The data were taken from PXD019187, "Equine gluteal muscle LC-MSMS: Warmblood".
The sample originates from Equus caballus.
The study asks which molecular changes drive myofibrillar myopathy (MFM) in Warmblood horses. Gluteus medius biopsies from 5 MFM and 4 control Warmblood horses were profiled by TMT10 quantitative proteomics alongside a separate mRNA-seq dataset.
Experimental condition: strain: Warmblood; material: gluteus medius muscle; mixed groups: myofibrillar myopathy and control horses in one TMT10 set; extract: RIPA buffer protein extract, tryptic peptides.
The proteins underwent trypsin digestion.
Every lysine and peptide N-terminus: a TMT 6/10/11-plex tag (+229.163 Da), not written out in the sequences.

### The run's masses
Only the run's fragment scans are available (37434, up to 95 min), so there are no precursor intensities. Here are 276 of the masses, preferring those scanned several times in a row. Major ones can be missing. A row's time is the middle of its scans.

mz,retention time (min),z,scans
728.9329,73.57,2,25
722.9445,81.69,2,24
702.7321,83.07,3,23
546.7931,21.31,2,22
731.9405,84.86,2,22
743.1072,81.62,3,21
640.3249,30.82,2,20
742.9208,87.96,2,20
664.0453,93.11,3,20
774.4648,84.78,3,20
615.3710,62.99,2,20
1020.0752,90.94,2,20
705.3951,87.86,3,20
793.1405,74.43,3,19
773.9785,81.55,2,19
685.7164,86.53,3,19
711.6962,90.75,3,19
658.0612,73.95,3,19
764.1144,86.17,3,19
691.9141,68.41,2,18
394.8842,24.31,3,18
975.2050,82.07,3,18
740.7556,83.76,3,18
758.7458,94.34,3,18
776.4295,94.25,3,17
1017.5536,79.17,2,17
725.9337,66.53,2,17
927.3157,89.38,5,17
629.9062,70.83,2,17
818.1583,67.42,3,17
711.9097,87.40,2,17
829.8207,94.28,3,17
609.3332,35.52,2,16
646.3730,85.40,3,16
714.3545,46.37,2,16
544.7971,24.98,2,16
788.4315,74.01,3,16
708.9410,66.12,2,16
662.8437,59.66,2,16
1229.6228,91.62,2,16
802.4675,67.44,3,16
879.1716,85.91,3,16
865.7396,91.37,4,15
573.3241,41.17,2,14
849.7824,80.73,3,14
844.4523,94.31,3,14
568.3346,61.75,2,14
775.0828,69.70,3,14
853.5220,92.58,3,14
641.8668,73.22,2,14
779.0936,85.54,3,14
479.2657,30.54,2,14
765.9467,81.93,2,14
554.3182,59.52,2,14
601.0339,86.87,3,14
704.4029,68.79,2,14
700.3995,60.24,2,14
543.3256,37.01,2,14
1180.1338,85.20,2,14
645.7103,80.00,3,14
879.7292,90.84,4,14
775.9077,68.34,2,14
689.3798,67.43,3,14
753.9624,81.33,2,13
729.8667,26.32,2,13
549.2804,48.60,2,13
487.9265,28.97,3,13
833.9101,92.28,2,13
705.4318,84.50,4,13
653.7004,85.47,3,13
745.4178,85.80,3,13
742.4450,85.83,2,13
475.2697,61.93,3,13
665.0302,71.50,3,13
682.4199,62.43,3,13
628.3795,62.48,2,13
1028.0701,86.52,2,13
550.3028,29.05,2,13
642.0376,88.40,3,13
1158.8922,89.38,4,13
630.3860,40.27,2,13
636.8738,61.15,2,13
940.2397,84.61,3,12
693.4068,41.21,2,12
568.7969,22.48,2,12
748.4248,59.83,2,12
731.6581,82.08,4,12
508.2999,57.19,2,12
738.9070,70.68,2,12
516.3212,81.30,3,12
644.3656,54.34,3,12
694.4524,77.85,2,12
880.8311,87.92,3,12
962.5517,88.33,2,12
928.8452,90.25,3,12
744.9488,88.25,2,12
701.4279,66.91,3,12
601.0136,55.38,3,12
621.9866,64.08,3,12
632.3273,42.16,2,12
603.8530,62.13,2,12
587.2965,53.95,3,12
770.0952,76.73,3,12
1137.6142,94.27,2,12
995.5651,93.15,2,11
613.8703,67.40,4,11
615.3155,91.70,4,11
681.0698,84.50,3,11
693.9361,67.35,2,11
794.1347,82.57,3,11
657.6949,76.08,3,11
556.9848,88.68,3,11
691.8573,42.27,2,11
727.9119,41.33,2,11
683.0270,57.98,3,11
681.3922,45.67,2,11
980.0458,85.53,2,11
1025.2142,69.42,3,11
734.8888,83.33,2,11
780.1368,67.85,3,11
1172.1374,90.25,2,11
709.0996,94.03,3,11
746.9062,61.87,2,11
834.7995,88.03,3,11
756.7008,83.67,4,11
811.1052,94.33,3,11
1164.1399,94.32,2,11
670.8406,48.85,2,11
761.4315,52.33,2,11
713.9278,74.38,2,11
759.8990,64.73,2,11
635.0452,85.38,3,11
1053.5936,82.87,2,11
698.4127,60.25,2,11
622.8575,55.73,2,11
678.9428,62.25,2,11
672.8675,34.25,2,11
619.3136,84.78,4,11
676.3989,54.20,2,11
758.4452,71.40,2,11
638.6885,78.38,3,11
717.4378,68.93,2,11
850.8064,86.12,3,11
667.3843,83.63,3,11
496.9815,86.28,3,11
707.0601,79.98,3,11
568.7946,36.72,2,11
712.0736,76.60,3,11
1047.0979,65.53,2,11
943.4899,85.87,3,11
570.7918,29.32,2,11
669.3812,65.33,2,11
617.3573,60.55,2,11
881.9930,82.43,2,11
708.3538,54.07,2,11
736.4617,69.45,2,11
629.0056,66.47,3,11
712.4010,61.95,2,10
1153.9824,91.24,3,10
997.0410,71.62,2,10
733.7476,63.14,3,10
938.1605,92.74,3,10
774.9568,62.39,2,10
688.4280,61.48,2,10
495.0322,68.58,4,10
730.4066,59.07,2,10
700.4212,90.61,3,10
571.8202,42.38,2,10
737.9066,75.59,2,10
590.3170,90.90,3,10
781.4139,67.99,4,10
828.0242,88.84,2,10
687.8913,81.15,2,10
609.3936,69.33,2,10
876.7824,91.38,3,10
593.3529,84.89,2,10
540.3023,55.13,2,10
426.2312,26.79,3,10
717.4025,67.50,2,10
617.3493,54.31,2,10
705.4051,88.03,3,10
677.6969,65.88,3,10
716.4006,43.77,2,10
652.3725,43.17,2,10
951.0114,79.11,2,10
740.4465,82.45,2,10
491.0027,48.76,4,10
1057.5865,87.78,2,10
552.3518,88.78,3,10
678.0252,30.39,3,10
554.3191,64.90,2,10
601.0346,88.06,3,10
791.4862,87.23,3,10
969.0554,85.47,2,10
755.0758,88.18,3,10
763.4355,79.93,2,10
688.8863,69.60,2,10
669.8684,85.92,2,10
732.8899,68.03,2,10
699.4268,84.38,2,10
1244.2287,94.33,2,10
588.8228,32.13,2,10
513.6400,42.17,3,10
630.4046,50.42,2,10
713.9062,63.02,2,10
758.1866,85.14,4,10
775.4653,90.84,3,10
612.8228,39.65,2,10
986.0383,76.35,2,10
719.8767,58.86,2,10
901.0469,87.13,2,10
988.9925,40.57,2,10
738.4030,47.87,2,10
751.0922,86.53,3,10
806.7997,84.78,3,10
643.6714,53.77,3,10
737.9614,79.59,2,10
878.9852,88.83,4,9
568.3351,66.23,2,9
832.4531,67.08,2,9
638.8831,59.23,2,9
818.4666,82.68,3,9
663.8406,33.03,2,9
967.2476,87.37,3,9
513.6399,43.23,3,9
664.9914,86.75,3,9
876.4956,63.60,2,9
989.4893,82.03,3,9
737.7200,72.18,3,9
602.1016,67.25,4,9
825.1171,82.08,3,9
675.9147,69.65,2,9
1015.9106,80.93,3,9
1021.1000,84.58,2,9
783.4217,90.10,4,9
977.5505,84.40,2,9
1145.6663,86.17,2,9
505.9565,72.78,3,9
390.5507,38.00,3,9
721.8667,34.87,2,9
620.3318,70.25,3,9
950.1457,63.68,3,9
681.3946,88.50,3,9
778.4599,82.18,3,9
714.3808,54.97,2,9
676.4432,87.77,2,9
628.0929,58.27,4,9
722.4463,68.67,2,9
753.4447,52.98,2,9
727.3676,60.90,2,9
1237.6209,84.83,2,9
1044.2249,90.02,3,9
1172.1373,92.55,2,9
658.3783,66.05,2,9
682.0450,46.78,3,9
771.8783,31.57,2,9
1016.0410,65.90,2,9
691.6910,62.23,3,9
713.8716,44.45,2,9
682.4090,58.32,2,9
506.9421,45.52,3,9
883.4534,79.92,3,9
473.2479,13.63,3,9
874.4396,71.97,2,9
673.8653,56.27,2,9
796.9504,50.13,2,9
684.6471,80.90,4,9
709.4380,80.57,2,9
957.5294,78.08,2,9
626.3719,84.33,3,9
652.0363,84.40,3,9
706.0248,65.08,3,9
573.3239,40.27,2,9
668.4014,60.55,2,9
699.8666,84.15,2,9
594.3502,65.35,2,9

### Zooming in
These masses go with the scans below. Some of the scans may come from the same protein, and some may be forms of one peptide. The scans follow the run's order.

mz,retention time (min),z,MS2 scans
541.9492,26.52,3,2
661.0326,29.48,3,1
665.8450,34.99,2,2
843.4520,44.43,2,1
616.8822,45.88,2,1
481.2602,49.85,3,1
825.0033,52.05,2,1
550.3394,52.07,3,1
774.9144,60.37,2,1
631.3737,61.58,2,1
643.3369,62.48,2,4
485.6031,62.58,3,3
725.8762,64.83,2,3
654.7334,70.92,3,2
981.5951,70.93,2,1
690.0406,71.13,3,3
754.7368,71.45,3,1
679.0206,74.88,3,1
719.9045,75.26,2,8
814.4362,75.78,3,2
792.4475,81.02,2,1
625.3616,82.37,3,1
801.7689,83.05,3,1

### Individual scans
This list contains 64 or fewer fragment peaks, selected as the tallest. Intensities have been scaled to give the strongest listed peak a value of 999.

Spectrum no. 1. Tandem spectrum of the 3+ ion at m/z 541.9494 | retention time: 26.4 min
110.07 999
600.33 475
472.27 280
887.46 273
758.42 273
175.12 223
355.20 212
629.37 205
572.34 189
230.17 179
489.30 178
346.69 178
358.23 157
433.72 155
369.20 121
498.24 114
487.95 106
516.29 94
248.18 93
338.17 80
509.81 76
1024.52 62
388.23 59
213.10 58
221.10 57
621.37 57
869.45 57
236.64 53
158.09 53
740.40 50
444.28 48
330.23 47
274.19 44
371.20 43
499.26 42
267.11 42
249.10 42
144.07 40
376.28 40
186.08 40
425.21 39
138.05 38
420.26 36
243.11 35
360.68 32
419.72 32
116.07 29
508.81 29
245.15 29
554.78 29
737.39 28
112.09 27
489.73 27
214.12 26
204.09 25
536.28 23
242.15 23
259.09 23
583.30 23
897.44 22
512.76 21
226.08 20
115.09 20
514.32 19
Candidate peptides:
1. QNQHEELQNVR (0.99)
Source protein: Atlastin GTPase 2 (ATL2, A0A3Q2LRT9)
Fragment assignments: {"immonium H": 110.07, "immonium R-NH3": 112.09, "y1-NH3": 158.09, "y1": 175.12, "internal-NV": 214.12, "intact tag": 230.17, "internal-LQ": 242.15, "internal-NQ": 243.11, "internal-HE-H2O": 249.10, "internal-EE": 259.09, "internal-HE": 267.11, "y2": 274.19, "a1": 330.23, "b1": 358.23, "b4-NH3++": 360.68, "b4++": 369.20, "y3-NH3": 371.20, "y3": 388.23, "b5-NH3++": 425.21, "b5++": 433.72, "a2": 444.28, "b2": 472.27, "b6-NH3++": 489.73, "b6++": 498.24, "y4-NH3": 499.26, "y8++": 512.76, "y4": 516.29, "prec-NH3+++": 536.28, "b7++": 554.78, "a3": 572.34, "b3-NH3": 583.30, "b3": 600.33, "y5": 629.37, "b4": 737.39, "y6-H2O": 740.40, "y6": 758.42, "y7-H2O": 869.45, "y7": 887.46, "y8": 1024.52}

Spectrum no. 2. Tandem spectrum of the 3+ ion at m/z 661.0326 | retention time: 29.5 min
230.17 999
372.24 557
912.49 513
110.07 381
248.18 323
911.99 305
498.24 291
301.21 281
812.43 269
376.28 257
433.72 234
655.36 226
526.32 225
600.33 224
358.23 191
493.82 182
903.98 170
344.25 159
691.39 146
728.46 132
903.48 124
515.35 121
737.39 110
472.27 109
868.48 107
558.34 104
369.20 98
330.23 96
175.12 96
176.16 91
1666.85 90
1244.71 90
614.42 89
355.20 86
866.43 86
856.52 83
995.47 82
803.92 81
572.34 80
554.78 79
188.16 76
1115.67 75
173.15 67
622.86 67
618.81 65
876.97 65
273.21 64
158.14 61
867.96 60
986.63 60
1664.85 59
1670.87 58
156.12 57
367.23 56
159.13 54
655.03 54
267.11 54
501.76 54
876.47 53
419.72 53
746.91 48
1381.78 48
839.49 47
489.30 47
Compared with scan 1, the neutral mass is about 357.25 Da heavier. Recurring here: scan 1's b1, b2, b3, b4, b4++, b5++, b6++ and b7++. Shifted by that mass, divided by the ion's charge: that scan's y5 to 986.63 (y6 here), y6 to 1115.67 (y7 here), y7 to 1244.71 (y8 here), y8 to 1381.78 (y9 here), y8++ to 691.39 (y9++ here).
Candidate peptides:
1. QNQHEELQNVRK (0.99)
Source protein: Atlastin GTPase 2 (ATL2, A0A3Q2LRT9)
Fragment assignments: {"immonium H": 110.07, "intact tag": 230.17, "internal-HE": 267.11, "a1": 330.23, "b1": 358.23, "b4++": 369.20, "y1": 376.28, "b5++": 433.72, "b2": 472.27, "y6++": 493.82, "b6++": 498.24, "y2-NH3": 515.35, "b7++": 554.78, "y7++": 558.34, "a3": 572.34, "b3": 600.33, "y3-NH3": 614.42, "b8++": 618.81, "y8++": 622.86, "prec-H2O+++": 655.03, "prec-NH3+++": 655.36, "y9++": 691.39, "y4-NH3": 728.46, "b4": 737.39, "y10-NH3++": 746.91, "y11-NH3++": 803.92, "y5-NH3": 856.52, "b5": 866.43, "y6": 986.63, "b6": 995.47, "y7": 1115.67, "y8": 1244.71, "y9": 1381.78}

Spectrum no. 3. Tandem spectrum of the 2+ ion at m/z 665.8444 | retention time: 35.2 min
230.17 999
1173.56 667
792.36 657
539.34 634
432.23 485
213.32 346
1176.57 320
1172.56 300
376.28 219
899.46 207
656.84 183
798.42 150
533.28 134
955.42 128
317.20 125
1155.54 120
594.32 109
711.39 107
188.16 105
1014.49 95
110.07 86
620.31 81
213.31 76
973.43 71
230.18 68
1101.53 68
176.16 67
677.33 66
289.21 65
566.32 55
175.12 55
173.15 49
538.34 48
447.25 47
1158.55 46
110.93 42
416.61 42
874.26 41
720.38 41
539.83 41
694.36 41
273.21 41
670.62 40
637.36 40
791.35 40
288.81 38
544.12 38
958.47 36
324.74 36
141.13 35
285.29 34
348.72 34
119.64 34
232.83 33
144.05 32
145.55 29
Candidate peptides:
1. SDTSGDYK (0.99)
Source protein: Annexin (ANXA5, A0A3Q2I9D4)
Fragment assignments: {"intact tag": 230.17, "a1": 289.21, "b1": 317.20, "y1": 376.28, "b2": 432.23, "b3": 533.28, "y2": 539.34, "b4": 620.31, "prec-H2O++": 656.84, "b5": 677.33, "y4-NH3": 694.36, "y4": 711.39, "b6": 792.36, "y5": 798.42, "y6": 899.46, "b7": 955.42, "y7": 1014.49}

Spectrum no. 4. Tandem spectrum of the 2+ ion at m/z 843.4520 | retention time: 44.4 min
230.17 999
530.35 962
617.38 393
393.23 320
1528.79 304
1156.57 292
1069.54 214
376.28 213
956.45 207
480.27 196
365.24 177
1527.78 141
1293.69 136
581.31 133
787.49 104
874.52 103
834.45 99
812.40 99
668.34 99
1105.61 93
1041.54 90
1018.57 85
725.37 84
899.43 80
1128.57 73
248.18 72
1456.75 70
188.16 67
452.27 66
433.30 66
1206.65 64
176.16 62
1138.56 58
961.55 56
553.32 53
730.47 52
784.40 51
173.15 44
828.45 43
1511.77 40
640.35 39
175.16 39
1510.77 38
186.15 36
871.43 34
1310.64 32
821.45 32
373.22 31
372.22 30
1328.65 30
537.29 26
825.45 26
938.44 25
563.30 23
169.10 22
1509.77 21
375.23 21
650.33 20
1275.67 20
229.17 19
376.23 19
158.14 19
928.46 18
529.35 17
Candidate peptides:
1. YSTSGSSGLSPGK (0.99)
Source protein: MICOS complex subunit MIC60 (IMMT, A0A3Q2GV85)
Fragment assignments: {"intact tag": 230.17, "a1": 365.24, "y1": 376.28, "b1": 393.23, "y2": 433.30, "a2": 452.27, "b2": 480.27, "y3": 530.35, "b3-H2O": 563.30, "b3": 581.31, "y4": 617.38, "a4": 640.35, "b4-H2O": 650.33, "b4": 668.34, "b5": 725.37, "y5": 730.47, "a6": 784.40, "y6": 787.49, "b6": 812.40, "prec-H2O++": 834.45, "a7": 871.43, "y7": 874.52, "b7": 899.43, "a8": 928.46, "b8-H2O": 938.44, "b8": 956.45, "y8": 961.55, "y9": 1018.57, "a9": 1041.54, "b9": 1069.54, "y10": 1105.61, "a10": 1128.57, "b10-H2O": 1138.56, "b10": 1156.57, "y11": 1206.65, "y12-H2O": 1275.67, "y12": 1293.69, "b12": 1310.64}

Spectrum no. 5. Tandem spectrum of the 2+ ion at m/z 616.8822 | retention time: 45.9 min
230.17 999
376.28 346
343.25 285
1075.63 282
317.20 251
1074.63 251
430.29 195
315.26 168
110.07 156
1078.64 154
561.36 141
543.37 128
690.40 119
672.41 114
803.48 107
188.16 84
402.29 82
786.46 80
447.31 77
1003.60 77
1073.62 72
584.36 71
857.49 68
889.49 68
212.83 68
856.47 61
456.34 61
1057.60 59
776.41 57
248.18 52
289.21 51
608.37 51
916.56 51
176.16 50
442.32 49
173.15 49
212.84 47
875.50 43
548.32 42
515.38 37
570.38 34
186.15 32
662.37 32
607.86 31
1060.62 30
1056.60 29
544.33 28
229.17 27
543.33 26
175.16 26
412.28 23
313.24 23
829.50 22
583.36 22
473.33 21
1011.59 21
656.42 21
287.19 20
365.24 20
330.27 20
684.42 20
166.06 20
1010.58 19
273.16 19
Candidate peptides:
1. SIIENAK (0.99)
Source protein: MICOS complex subunit MIC60 (IMMT, A0A3Q2GV85)
Fragment assignments: {"intact tag": 230.17, "a1": 289.21, "b1": 317.20, "y1": 376.28, "a2": 402.29, "b2-H2O": 412.28, "b2": 430.29, "y2": 447.31, "a3": 515.38, "b3": 543.37, "y3-NH3": 544.33, "y3": 561.36, "prec-NH3++": 608.37, "b4": 672.41, "y4": 690.40, "b5": 786.46, "y5": 803.48, "a6": 829.50, "b6": 857.49, "y6": 916.56}

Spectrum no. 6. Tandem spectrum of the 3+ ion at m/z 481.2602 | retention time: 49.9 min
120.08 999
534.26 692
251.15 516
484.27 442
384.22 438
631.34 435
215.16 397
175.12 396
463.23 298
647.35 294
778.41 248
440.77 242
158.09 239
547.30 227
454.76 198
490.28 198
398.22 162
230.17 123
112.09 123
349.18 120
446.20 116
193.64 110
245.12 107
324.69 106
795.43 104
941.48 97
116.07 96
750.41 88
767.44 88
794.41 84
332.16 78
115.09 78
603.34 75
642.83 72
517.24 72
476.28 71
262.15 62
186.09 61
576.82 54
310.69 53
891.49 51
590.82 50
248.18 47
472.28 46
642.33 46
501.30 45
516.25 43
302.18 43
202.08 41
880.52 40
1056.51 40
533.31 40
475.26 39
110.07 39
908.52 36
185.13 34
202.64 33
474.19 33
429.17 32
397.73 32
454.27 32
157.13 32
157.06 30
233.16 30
Candidate peptides:
1. RDFFLANSSR (0.99)
Source protein: Calpain-1 catalytic subunit (CAPN1, A0A9L0T9Z7)
Fragment assignments: {"immonium R-NH3": 112.09, "immonium F": 120.08, "internal-LA-CO": 157.13, "y1-NH3": 158.09, "y1": 175.12, "internal-LA": 185.13, "internal-AN": 186.09, "b1++": 193.64, "internal-NS": 202.08, "intact tag": 230.17, "y2-NH3": 245.12, "b2++": 251.15, "y2": 262.15, "b3++": 324.69, "y3-NH3": 332.16, "y3": 349.18, "b4++": 398.22, "y4-NH3": 446.20, "b5++": 454.76, "y4": 463.23, "prec-H2O+++": 475.26, "b2-NH3": 484.27, "b6++": 490.28, "b2": 501.30, "y5-H2O": 516.25, "y5-NH3": 517.24, "y5": 534.26, "b7++": 547.30, "b8++": 590.82, "b3-NH3": 631.34, "y6": 647.35, "a4": 767.44, "b4-NH3": 778.41, "y7": 794.41, "b4": 795.43, "a5": 880.52, "b5-NH3": 891.49, "b5": 908.52, "y8": 941.48, "y9": 1056.51}

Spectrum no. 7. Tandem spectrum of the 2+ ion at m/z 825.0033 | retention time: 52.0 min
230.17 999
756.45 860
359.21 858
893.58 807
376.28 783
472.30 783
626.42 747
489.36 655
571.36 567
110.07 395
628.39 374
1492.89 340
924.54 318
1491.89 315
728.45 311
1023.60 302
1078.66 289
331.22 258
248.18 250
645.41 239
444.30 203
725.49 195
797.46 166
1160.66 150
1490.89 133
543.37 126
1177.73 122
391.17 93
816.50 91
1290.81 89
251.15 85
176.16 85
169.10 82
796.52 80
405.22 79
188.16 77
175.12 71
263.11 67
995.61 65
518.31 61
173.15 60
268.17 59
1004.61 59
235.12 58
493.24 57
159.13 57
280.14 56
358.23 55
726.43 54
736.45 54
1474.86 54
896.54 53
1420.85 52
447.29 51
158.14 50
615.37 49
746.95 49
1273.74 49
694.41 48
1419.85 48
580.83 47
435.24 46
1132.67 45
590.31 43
Candidate peptides:
1. ELVGQPAVHLK (0.99)
Source protein: Calpain-1 catalytic subunit (CAPN1, A0A9L0T9Z7)
Fragment assignments: {"immonium H": 110.07, "internal-PA": 169.10, "intact tag": 230.17, "internal-HL": 251.15, "internal-PAV": 268.17, "a1": 331.22, "b1": 359.21, "y1": 376.28, "internal-PAVH": 405.22, "a2": 444.30, "y6++": 447.29, "b2": 472.30, "y2": 489.36, "internal-PAVHL": 518.31, "a3": 543.37, "b3": 571.36, "b9++": 580.83, "y3": 626.42, "b4": 628.39, "y4": 725.49, "a5": 728.45, "b5": 756.45, "y5": 796.52, "prec-NH3++": 816.50, "y6": 893.58, "a7": 896.54, "b7": 924.54, "a8": 995.61, "y7-NH3": 1004.61, "b8": 1023.60, "y8": 1078.66, "a9": 1132.67, "b9": 1160.66, "y9": 1177.73, "b10": 1273.74, "y10": 1290.81}

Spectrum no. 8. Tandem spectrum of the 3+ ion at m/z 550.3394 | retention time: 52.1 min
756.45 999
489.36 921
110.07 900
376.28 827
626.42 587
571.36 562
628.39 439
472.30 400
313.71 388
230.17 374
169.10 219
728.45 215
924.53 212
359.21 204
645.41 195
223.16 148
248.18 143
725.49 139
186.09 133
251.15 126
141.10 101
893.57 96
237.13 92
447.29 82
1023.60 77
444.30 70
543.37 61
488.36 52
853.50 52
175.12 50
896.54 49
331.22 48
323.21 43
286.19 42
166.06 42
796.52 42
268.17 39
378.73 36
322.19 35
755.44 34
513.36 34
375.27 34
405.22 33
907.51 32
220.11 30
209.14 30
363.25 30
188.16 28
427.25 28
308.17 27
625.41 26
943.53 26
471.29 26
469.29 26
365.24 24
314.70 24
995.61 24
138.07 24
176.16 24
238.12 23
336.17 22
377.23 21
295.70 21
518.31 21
The same neutral mass as scan 7, at another charge and at about the same time. The peaks in common include scan 7's b8, y1, y2, y3, y4, y5, y6 and y6++.
Candidate peptides:
1. ELVGQPAVHLK (0.99)
Source protein: Calpain-1 catalytic subunit (CAPN1, A0A9L0T9Z7)
Fragment assignments: {"immonium H": 110.07, "internal-PA-CO": 141.10, "internal-PA": 169.10, "internal-GQ": 186.09, "internal-VH-CO": 209.14, "internal-HL-CO": 223.16, "intact tag": 230.17, "internal-VH": 237.13, "internal-HL": 251.15, "internal-PAV": 268.17, "internal-AVH": 308.17, "y3++": 313.71, "a1": 331.22, "b1": 359.21, "y4++": 363.25, "y1": 376.28, "internal-PAVH": 405.22, "a2": 444.30, "y6++": 447.29, "b2": 472.30, "y2": 489.36, "internal-PAVHL": 518.31, "a3": 543.37, "b3": 571.36, "y3": 626.42, "b4": 628.39, "y4": 725.49, "a5": 728.45, "b5": 756.45, "y5": 796.52, "b6": 853.50, "y6": 893.57, "a7": 896.54, "b7-NH3": 907.51, "b7": 924.53, "a8": 995.61, "b8": 1023.60}

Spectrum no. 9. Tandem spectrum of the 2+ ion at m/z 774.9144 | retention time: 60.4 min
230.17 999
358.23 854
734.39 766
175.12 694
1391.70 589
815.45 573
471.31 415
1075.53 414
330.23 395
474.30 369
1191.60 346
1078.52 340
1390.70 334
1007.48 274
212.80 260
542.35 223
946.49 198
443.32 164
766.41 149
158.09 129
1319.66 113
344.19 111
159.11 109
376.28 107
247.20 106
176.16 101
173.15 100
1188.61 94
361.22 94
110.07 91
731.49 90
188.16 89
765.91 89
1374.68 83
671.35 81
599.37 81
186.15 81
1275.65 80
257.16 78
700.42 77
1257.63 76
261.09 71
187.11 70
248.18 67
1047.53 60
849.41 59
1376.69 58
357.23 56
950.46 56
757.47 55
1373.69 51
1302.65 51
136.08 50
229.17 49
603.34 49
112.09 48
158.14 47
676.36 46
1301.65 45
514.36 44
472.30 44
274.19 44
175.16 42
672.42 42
Candidate peptides:
1. QLAGTDMEISVR (0.99)
Source protein: Calpain-1 catalytic subunit (CAPN1, A0A9L0T9Z7)
Fragment assignments: {"immonium R-NH3": 112.09, "y1-NH3": 158.09, "internal-SV-CO": 159.11, "y1": 175.12, "internal-SV": 187.11, "intact tag": 230.17, "y2-NH3": 257.16, "internal-ME": 261.09, "y2": 274.19, "a1": 330.23, "y3-NH3": 344.19, "b1": 358.23, "y3": 361.22, "a2": 443.32, "b2": 471.31, "y4": 474.30, "a3": 514.36, "b3": 542.35, "b4": 599.37, "y5": 603.34, "a5": 672.42, "b5": 700.42, "y6": 734.39, "prec-H2O++": 765.91, "prec-NH3++": 766.41, "b6": 815.45, "y7": 849.41, "b7": 946.49, "y8": 950.46, "y9": 1007.48, "a8": 1047.53, "b8": 1075.53, "y10": 1078.52, "b9": 1188.61, "y11": 1191.60, "b10-H2O": 1257.63, "b10": 1275.65}

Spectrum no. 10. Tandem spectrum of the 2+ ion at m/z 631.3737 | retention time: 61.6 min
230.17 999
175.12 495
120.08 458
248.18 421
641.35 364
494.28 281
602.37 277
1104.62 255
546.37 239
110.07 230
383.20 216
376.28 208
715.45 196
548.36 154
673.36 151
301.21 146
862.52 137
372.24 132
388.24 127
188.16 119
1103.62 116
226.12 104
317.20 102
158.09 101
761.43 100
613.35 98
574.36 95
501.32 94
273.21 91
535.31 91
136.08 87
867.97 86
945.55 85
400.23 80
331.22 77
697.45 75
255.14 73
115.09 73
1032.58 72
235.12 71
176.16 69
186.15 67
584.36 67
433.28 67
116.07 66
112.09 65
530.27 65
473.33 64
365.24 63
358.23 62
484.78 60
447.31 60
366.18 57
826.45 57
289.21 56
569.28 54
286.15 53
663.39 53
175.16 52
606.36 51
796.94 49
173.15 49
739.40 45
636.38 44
Candidate peptides:
1. SAITIFPQR (0.99)
Source protein: Nitric oxide synthase 1 (NOS1, A0A3Q2HV61)
Fragment assignments: {"immonium R-NH3": 112.09, "immonium F": 120.08, "y1-NH3": 158.09, "y1": 175.12, "intact tag": 230.17, "y2-NH3": 286.15, "a1": 289.21, "b1": 317.20, "y3-NH3": 383.20, "b2": 388.24, "y3": 400.23, "a3": 473.33, "b3": 501.32, "y4-NH3": 530.27, "b4-H2O": 584.36, "b4": 602.37, "b5-H2O": 697.45, "b5": 715.45, "y6": 761.43, "b6": 862.52, "y8": 945.55}

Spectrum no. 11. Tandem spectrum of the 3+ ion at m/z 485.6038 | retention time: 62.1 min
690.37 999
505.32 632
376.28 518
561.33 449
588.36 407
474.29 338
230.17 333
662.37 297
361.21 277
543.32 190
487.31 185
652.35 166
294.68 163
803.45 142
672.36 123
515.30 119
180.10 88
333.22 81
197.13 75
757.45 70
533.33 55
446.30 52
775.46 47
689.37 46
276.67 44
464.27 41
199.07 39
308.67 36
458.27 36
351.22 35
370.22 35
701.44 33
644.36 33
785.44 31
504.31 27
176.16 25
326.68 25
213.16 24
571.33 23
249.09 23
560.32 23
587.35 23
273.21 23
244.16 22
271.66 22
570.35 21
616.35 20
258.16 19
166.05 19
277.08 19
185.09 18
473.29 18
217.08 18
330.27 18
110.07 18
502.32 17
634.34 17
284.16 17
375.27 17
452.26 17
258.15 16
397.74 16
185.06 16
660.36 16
Candidate peptides:
1. MLSEIM[+15.9949]EK (0.99)
Source protein: Adenylate kinase isoenzyme 1 (AK1, A0A3Q2IFY3)
Fragment assignments: {"internal-SE-H2O": 199.07, "internal-SE": 217.08, "intact tag": 230.17, "y2-H2O++": 244.16, "internal-M[+15.9949]E-CO": 249.09, "internal-M[+15.9949]E": 277.08, "y3-CH4SO++": 294.68, "y3++": 326.68, "a1": 333.22, "b1": 361.21, "y1": 376.28, "a2": 446.30, "prec-CH4SO+++": 464.27, "b2": 474.29, "y2-H2O": 487.31, "y2": 505.32, "a3": 533.33, "b3-H2O": 543.32, "b3": 561.33, "y3-CH4SO": 588.36, "y3-H2O": 634.34, "y3": 652.35, "a4": 662.37, "b4-H2O": 672.36, "b4": 690.37, "y4-CH4SO": 701.44, "a5": 775.46, "b5-H2O": 785.44, "b5": 803.45}

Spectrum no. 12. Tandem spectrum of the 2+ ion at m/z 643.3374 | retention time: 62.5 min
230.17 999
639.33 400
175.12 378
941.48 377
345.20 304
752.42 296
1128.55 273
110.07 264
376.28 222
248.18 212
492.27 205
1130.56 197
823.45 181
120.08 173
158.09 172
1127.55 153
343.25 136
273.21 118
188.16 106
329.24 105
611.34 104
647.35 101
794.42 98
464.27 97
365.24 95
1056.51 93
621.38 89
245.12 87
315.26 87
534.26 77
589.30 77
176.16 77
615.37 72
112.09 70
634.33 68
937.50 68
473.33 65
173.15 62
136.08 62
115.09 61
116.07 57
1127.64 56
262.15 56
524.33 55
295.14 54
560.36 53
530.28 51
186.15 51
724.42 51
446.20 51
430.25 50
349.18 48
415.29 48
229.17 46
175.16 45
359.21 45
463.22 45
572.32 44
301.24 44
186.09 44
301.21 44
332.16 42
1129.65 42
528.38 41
Against scan 6, the neutral mass is about 156.10 Da lighter. Recurring here: scan 6's y1, y2, y3, y4, y5, y6, y7 and y8. Shifted by that mass: that scan's b2 to 345.20 (b1 here), b4 to 639.33 (b3 here), b5 to 752.42 (b4 here).
Candidate peptides:
1. DFFLANSSR (0.99)
Source protein: Calpain-1 catalytic subunit (CAPN1, A0A9L0T9Z7)
Fragment assignments: {"immonium R-NH3": 112.09, "immonium F": 120.08, "y1-NH3": 158.09, "y1": 175.12, "internal-AN": 186.09, "intact tag": 230.17, "y2-NH3": 245.12, "y2": 262.15, "internal-FF": 295.14, "y3-NH3": 332.16, "b1": 345.20, "y3": 349.18, "y4-NH3": 446.20, "y4": 463.22, "a2": 464.27, "b2": 492.27, "y5": 534.26, "a3": 611.34, "prec-H2O++": 634.33, "b3": 639.33, "y6": 647.35, "a4": 724.42, "b4": 752.42, "y7": 794.42, "b5": 823.45, "b6": 937.50, "y8": 941.48}

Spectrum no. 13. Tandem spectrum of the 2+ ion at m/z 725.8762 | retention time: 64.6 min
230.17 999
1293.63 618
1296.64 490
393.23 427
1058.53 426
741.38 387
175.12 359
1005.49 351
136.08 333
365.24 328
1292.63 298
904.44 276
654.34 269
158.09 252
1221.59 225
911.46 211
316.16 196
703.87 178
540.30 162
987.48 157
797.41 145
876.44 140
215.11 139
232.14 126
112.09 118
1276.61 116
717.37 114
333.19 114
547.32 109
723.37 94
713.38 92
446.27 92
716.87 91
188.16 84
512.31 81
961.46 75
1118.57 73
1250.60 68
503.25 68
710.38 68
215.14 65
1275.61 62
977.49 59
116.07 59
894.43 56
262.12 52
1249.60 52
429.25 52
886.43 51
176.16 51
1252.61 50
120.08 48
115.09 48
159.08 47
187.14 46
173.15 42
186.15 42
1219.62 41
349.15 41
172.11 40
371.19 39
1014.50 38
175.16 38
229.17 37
Candidate peptides:
1. YFNSYTLTGR (0.99)
Source protein: ATP synthase membrane subunit k (A0A9L0SKE8)
Fragment assignments: {"immonium R-NH3": 112.09, "immonium F": 120.08, "immonium Y": 136.08, "y1-NH3": 158.09, "internal-TG": 159.08, "y1": 175.12, "internal-TL-CO": 187.14, "y2-NH3": 215.11, "internal-TL": 215.14, "intact tag": 230.17, "y2": 232.14, "internal-FN": 262.12, "y3-NH3": 316.16, "y3": 333.19, "internal-FNS": 349.15, "a1": 365.24, "b1": 393.23, "y4-NH3": 429.25, "y4": 446.27, "a2": 512.31, "b2": 540.30, "y5": 547.32, "b3": 654.34, "y6": 710.38, "a4": 713.38, "prec-H2O++": 716.87, "prec-NH3++": 717.37, "b4-H2O": 723.37, "b4": 741.38, "y7": 797.41, "a5": 876.44, "b5-H2O": 886.43, "y8-NH3": 894.43, "b5": 904.44, "y8": 911.46, "a6": 977.49, "b6-H2O": 987.48, "b6": 1005.49, "y9": 1058.53, "b7": 1118.57, "b8": 1219.62}

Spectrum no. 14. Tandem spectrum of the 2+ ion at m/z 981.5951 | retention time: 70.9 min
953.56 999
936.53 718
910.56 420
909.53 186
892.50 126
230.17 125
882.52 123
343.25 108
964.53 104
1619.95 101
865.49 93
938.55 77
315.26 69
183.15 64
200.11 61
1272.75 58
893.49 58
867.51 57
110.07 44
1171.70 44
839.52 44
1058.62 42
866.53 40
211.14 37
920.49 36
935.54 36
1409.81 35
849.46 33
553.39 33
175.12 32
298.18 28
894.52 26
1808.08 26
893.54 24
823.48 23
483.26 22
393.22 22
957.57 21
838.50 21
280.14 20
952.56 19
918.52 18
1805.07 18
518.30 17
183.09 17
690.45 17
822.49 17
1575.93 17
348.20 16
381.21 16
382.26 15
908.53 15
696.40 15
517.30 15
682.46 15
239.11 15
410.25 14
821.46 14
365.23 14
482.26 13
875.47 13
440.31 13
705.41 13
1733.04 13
Candidate peptides:
1. LPLHTLTSSTPVVLVR (0.99)
Source protein: Transmembrane protein 11 (TMEM11, A0A9L0TDM4)
Fragment assignments: {"immonium H": 110.07, "y1": 175.12, "intact tag": 230.17, "a1": 315.26, "b1": 343.25, "b2": 440.31, "b3": 553.39, "y6": 682.46, "b4": 690.45, "y13-H2O++": 696.40, "y13++": 705.41, "y9": 957.57, "y10": 1058.62, "y11": 1171.70, "y12": 1272.75, "y13": 1409.81, "b13": 1575.93, "y15": 1619.95}

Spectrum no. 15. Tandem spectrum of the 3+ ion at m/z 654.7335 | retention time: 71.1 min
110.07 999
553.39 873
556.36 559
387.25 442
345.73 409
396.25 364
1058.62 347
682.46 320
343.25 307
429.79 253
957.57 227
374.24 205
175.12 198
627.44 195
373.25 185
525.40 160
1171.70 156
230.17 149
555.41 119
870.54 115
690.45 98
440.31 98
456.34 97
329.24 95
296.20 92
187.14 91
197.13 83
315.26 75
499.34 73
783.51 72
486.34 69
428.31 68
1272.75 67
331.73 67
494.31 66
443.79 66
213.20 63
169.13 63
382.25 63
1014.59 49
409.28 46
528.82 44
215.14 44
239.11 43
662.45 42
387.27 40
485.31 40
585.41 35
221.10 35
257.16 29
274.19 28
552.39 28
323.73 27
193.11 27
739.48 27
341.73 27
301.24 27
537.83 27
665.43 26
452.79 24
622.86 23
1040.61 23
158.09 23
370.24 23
The same neutral mass as scan 14, in a different charge state and at about the same time. Recurring here: scan 14's b3, b4, y1, y6, y9, y10, y11 and y12.
Candidate peptides:
1. LPLHTLTSSTPVVLVR (0.99)
Source protein: Transmembrane protein 11 (TMEM11, A0A9L0TDM4)
Fragment assignments: {"immonium H": 110.07, "y1-NH3": 158.09, "internal-PV-CO": 169.13, "y1": 175.12, "internal-TL-CO": 187.14, "internal-PV": 197.13, "internal-TL": 215.14, "internal-HT-H2O": 221.10, "intact tag": 230.17, "internal-HT": 239.11, "y2-NH3": 257.16, "y2": 274.19, "internal-PVV": 296.20, "a1": 315.26, "y6++": 341.73, "b1": 343.25, "b4++": 345.73, "y3-NH3": 370.24, "b5-H2O++": 387.25, "y3": 387.27, "b5++": 396.25, "internal-PVVL": 409.28, "b2": 440.31, "b6-H2O++": 443.79, "b6++": 452.79, "y4": 486.34, "b7-H2O++": 494.31, "a3": 525.40, "b8-H2O++": 537.83, "b3": 553.39, "y5": 585.41, "a4": 662.45, "y6-NH3": 665.43, "y6": 682.46, "b4": 690.45, "y7": 783.51, "y8": 870.54, "y9": 957.57, "y10-H2O": 1040.61, "y10": 1058.62, "y11": 1171.70, "y12": 1272.75}

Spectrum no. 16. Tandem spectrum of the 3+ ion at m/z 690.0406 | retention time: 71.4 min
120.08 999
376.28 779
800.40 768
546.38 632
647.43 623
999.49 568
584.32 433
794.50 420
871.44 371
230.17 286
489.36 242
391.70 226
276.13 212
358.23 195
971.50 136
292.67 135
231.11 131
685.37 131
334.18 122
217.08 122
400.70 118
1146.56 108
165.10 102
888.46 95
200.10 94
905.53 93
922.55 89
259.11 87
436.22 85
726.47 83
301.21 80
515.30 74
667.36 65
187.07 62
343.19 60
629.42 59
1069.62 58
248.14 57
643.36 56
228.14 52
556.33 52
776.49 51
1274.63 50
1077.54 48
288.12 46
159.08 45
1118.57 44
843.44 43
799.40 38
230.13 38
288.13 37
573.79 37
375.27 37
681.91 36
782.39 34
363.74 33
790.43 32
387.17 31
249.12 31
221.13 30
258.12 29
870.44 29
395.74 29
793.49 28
Candidate peptides:
1. AGPETDAQFQFTGIK (0.99)
Source protein: ATP synthase membrane subunit k (A0A9L0SKE8)
Fragment assignments: {"immonium F": 120.08, "internal-TG": 159.08, "internal-DA": 187.07, "internal-AQ": 200.10, "internal-TD": 217.08, "internal-FT-CO": 221.13, "intact tag": 230.17, "internal-FT-H2O": 231.11, "internal-QF-CO": 248.14, "internal-FT": 249.12, "internal-QF": 276.13, "internal-TDA": 288.12, "b1": 301.21, "b2": 358.23, "y1": 376.28, "y2": 489.36, "y3": 546.38, "a4": 556.33, "b4": 584.32, "y4-H2O": 629.42, "y4": 647.43, "b5-H2O": 667.36, "b5": 685.37, "y5-H2O": 776.49, "b6-H2O": 782.39, "y5": 794.50, "b6": 800.40, "a7": 843.44, "b7": 871.44, "y6-NH3": 905.53, "y6": 922.55, "a8": 971.50, "b8": 999.49, "y7": 1069.62, "a9": 1118.57, "b9": 1146.56, "b10": 1274.63}

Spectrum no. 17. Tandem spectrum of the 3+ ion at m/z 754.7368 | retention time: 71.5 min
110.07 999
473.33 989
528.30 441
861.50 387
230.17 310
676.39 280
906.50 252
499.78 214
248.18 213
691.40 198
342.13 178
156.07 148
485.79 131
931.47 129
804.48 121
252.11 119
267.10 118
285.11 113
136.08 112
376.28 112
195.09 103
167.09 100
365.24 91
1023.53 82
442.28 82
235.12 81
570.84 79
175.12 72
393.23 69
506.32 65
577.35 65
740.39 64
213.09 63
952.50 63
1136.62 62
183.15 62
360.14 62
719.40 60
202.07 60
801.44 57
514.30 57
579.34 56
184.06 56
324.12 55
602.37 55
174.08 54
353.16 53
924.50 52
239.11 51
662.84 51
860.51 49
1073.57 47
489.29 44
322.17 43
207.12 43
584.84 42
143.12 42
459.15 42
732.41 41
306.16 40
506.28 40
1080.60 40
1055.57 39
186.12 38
Candidate peptides:
1. YIANLGHGLYPDMDPK (0.99)
Source protein: Uroporphyrinogen decarboxylase (UROD, A0A3Q2I0X0)
Fragment assignments: {"immonium H": 110.07, "immonium Y": 136.08, "internal-GH-CO": 167.09, "internal-GH": 195.09, "internal-PD": 213.09, "intact tag": 230.17, "internal-GHG": 252.11, "a1": 365.24, "y1": 376.28, "b1": 393.23, "internal-PDMD": 459.15, "y2": 473.33, "b7++": 499.78, "b2": 506.32, "b8++": 528.30, "b3": 577.35, "b9++": 584.84, "b4": 691.40, "y4": 719.40, "b5": 804.48, "b6": 861.50, "y6": 931.47}

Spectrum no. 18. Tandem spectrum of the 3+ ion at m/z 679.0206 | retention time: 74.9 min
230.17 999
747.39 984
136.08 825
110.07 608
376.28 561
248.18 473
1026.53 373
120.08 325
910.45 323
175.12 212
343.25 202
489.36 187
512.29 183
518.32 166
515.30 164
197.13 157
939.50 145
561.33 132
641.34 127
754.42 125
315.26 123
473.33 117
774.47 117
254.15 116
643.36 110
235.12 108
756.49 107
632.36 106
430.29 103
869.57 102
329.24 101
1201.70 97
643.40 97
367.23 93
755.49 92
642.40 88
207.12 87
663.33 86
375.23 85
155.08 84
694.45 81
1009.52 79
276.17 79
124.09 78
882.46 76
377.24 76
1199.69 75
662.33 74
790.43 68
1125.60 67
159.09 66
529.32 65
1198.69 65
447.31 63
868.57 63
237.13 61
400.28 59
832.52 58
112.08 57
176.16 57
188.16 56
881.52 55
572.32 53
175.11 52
Candidate peptides:
1. ISMADYVSGQLEHVTR (0.99)
Source protein: ATP-dependent 6-phosphofructokinase (PFKL, A0A9L0S0F5)
Fragment assignments: {"immonium H": 110.07, "immonium Y": 136.08, "y1": 175.12, "intact tag": 230.17, "internal-HV": 237.13, "y2": 276.17, "a1": 315.26, "b1": 343.25, "y3": 375.23, "b2": 430.29, "y4": 512.29, "b3": 561.33, "b4": 632.36, "y5": 641.34, "b5": 747.39, "y6": 754.42, "a6": 882.46, "b6": 910.45, "y8": 939.50, "b7": 1009.52, "y9": 1026.53, "y10": 1125.60}

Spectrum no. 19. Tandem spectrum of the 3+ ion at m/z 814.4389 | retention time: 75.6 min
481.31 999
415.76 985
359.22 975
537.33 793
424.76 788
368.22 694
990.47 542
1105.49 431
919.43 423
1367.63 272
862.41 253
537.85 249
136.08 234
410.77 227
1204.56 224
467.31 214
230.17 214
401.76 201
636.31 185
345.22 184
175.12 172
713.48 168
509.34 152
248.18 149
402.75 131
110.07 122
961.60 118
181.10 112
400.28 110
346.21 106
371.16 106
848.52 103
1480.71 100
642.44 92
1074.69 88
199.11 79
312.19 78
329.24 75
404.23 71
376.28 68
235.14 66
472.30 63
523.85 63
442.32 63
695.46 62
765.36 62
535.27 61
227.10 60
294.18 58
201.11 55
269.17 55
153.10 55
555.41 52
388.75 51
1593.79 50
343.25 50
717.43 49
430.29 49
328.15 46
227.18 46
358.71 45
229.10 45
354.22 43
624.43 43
Candidate peptides:
1. IGHPTLLLYVDAGPETMTQR (0.99)
Source protein: Adenylate kinase isoenzyme 1 (AK1, A0A3Q2IFY3)
Fragment assignments: {"immonium H": 110.07, "immonium Y": 136.08, "y1": 175.12, "internal-PT-H2O": 181.10, "internal-PT": 199.11, "internal-PE": 227.10, "internal-LL": 227.18, "intact tag": 230.17, "b3++": 269.17, "internal-PTL-H2O": 294.18, "internal-PTL": 312.19, "internal-PET": 328.15, "b1": 343.25, "b5-H2O++": 359.22, "b5++": 368.22, "b2": 400.28, "y3": 404.23, "b6-H2O++": 415.76, "b6++": 424.76, "b7-H2O++": 472.30, "b7++": 481.31, "a3": 509.34, "y4": 535.27, "b3": 537.33, "b8++": 537.85, "y5": 636.31, "b5-H2O": 717.43, "y6": 765.36, "b6": 848.52, "y7": 862.41, "y8": 919.43, "b7": 961.60, "y9": 990.47, "b8": 1074.69, "y10": 1105.49, "y11": 1204.56, "y12": 1367.63, "y13": 1480.71, "y14": 1593.79}

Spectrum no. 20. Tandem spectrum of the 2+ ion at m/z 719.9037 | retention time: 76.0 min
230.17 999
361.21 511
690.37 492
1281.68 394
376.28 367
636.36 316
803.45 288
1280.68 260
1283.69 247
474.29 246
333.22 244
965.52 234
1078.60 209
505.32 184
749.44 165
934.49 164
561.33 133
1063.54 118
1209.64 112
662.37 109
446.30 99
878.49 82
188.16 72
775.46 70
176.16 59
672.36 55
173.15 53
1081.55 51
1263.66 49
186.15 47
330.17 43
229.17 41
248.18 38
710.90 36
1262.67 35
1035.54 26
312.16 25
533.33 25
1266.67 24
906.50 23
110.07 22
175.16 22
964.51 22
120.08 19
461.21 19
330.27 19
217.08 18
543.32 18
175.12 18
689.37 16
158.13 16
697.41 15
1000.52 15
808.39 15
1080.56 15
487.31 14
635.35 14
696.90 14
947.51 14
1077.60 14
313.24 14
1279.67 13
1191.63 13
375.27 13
Against scan 11, the neutral mass is about 16.00 Da lighter. The peaks in common include scan 11's b1, b2, b3, b4, b5, y1 and y2. Shifted by that mass: that scan's y3 to 636.36.
Candidate peptides:
1. MLSEIMEK (0.99)
Source protein: Adenylate kinase isoenzyme 1 (AK1, A0A3Q2IFY3)
Fragment assignments: {"internal-SE": 217.08, "intact tag": 230.17, "internal-LSE-H2O": 312.16, "internal-LSE": 330.17, "a1": 333.22, "b1": 361.21, "y1": 376.28, "a2": 446.30, "internal-SEIM": 461.21, "b2": 474.29, "y2-H2O": 487.31, "y2": 505.32, "a3": 533.33, "b3-H2O": 543.32, "b3": 561.33, "y3": 636.36, "a4": 662.37, "b4-H2O": 672.36, "b4": 690.37, "prec-H2O++": 710.90, "y4": 749.44, "a5": 775.46, "b5": 803.45, "y5": 878.49, "a6": 906.50, "b6": 934.49, "y6-H2O": 947.51, "y6": 965.52, "a7": 1035.54, "b7": 1063.54, "y7": 1078.60}

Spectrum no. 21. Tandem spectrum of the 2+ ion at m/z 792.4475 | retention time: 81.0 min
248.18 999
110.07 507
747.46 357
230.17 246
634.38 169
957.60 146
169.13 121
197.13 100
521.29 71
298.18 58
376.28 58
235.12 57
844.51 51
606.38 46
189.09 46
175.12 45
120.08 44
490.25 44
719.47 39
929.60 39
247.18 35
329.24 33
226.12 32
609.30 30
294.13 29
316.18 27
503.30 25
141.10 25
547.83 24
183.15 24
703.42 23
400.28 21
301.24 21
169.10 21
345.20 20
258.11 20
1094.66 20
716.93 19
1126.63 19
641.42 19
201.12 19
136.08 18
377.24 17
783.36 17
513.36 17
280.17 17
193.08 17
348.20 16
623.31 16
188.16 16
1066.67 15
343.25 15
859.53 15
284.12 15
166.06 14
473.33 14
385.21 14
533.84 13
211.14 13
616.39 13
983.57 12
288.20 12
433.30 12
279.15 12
Candidate peptides:
1. FGSLLPIHPVTSS (0.99)
Source protein: Serine/threonine-protein phosphatase 2A activator (PTPA, A0A5F5PWU1)
Fragment assignments: {"immonium H": 110.07, "immonium F": 120.08, "y2": 193.08, "intact tag": 230.17, "internal-PVT-H2O": 280.17, "y3": 294.13, "internal-PVT": 298.18, "internal-PIH": 348.20, "b1": 377.24, "internal-PVTS": 385.21, "y5": 490.25, "b3": 521.29, "b8++": 547.83, "a4": 606.38, "y6-H2O": 609.30, "b4": 634.38, "a5": 719.47, "b5": 747.46, "b6": 844.51, "a7": 929.60, "b7": 957.60, "a8": 1066.67, "b8": 1094.66}

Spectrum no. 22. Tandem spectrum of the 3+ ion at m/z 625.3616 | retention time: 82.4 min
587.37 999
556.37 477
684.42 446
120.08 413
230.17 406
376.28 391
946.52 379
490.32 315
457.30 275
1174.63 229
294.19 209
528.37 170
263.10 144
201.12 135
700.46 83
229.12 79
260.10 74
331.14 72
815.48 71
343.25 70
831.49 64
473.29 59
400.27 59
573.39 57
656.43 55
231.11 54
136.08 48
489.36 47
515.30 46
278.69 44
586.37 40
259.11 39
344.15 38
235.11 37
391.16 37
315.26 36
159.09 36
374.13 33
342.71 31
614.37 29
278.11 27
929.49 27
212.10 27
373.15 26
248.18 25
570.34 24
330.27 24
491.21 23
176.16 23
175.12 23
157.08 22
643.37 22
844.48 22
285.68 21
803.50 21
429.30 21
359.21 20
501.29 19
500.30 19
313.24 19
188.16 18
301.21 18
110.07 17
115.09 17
Candidate peptides:
1. LGGVQFDIDLPNK (0.99)
Source protein: Copper transport protein ATOX1 (A0A9L0RWE3)
Fragment assignments: {"immonium F": 120.08, "internal-DI-CO": 201.12, "internal-PN": 212.10, "internal-DI": 229.12, "intact tag": 230.17, "internal-FD-CO": 235.11, "internal-FD": 263.10, "y3-NH3++": 285.68, "y3++": 294.19, "a1": 315.26, "b1": 343.25, "internal-DID": 344.15, "y1": 376.28, "internal-QFD": 391.16, "b2": 400.27, "a3": 429.30, "b3": 457.30, "y2-NH3": 473.29, "y2": 490.32, "internal-FDID": 491.21, "a4": 528.37, "b4": 556.37, "y3-NH3": 570.34, "y3": 587.37, "a5": 656.43, "b5": 684.42, "y4": 700.46, "a6": 803.50, "y5": 815.48, "b6": 831.49, "b7-NH3": 929.49, "b7": 946.52, "b9": 1174.63}

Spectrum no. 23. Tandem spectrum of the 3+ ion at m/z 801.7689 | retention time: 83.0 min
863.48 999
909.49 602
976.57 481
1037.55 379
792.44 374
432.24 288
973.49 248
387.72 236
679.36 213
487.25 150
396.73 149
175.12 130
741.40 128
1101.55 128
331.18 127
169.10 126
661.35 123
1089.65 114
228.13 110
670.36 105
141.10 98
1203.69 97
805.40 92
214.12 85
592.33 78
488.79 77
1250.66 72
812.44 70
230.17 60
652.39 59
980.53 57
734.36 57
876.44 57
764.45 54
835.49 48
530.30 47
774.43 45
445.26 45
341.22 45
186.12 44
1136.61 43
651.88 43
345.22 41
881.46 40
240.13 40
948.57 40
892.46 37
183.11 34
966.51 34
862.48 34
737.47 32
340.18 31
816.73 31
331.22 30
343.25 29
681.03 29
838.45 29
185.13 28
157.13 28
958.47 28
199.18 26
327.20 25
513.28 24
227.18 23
Candidate peptides:
1. TNFSLAILNVGAPAAGM[+15.9949]NAAVR (0.99)
Source protein: ATP-dependent 6-phosphofructokinase (PFKL, A0A9L0S0F5)
Fragment assignments: {"internal-AP-CO": 141.10, "internal-LA-CO": 157.13, "internal-AP": 169.10, "y1": 175.12, "internal-LA": 185.13, "internal-NV-CO": 186.12, "internal-IL-CO": 199.18, "internal-NV": 214.12, "internal-IL": 227.18, "internal-LN": 228.13, "intact tag": 230.17, "internal-APA": 240.13, "internal-LNV": 327.20, "b1": 331.22, "internal-ILN": 341.22, "y3": 345.22, "b2": 445.26, "y10++": 487.25, "y5-NH3": 513.28, "y5": 530.30, "b3": 592.33, "b4-H2O": 661.35, "y7-CH4SO": 670.36, "b4": 679.36, "y7": 734.36, "y8-CH4SO": 741.40, "a5": 764.45, "b5-H2O": 774.43, "b5": 792.44, "y8": 805.40, "y9-CH4SO": 812.44, "a6": 835.49, "b6": 863.48, "y9": 876.44, "y10-CH4SO": 909.49, "a7": 948.57, "y10": 973.49, "b7": 976.57, "y11-CH4SO": 980.53, "y12-CH4SO": 1037.55, "b8": 1089.65, "y12": 1101.55, "y13-CH4SO": 1136.61, "b9": 1203.69, "y14-CH4SO": 1250.66}

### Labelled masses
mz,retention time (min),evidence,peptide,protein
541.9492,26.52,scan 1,QNQHEELQNVR,ATL2
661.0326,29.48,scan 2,QNQHEELQNVRK,ATL2
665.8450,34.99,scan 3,SDTSGDYK,ANXA5
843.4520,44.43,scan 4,YSTSGSSGLSPGK,IMMT
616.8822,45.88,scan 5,SIIENAK,IMMT
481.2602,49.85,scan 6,RDFFLANSSR,CAPN1
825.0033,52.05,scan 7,ELVGQPAVHLK,CAPN1
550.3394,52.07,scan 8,ELVGQPAVHLK,CAPN1
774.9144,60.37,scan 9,QLAGTDMEISVR,CAPN1
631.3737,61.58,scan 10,SAITIFPQR,NOS1
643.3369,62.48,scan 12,DFFLANSSR,CAPN1
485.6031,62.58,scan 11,MLSEIM[+15.9949]EK,AK1
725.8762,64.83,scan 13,YFNSYTLTGR,ATP synthase membrane subunit k (A0A9L0SKE8)
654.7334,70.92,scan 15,LPLHTLTSSTPVVLVR,TMEM11
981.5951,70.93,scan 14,LPLHTLTSSTPVVLVR,TMEM11
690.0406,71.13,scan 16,AGPETDAQFQFTGIK,ATP synthase membrane subunit k (A0A9L0SKE8)
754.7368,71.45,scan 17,YIANLGHGLYPDMDPK,UROD
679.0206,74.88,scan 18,ISMADYVSGQLEHVTR,PFKL
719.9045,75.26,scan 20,MLSEIMEK,AK1
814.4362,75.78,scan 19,IGHPTLLLYVDAGPETMTQR,AK1
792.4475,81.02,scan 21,FGSLLPIHPVTSS,PTPA
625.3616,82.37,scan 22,LGGVQFDIDLPNK,Copper transport protein ATOX1 (A0A9L0RWE3)
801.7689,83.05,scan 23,TNFSLAILNVGAPAAGM[+15.9949]NAAVR,PFKL

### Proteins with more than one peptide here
- Scans 1 and 2: 2 peptides of Atlastin GTPase 2 (ATL2, A0A3Q2LRT9). These scans cover residues 258-269 of its 570 residues.
- Scans 4 and 5: 2 peptides of MICOS complex subunit MIC60 (IMMT, A0A3Q2GV85). These scans cover residues 33-45 and 229-235 of its 680 residues.
- Scans 6, 7, 8, 9 and 12: 4 peptides of Calpain-1 catalytic subunit (CAPN1, A0A9L0T9Z7). These scans cover residues 466-486 and 568-579 of its 729 residues.
- Scans 11, 19 and 20: 2 peptides of Adenylate kinase isoenzyme 1 (AK1, A0A3Q2IFY3). These scans cover residues 142-149 and 195-214 of its 280 residues.
- Scans 13 and 16: 2 peptides of ATP synthase membrane subunit k (A0A9L0SKE8). These scans cover residues 91-105 and 107-116 of its 147 residues.
- Scans 18 and 23: 2 peptides of ATP-dependent 6-phosphofructokinase (PFKL, A0A9L0S0F5). These scans cover residues 397-418 and 755-770 of its 779 residues.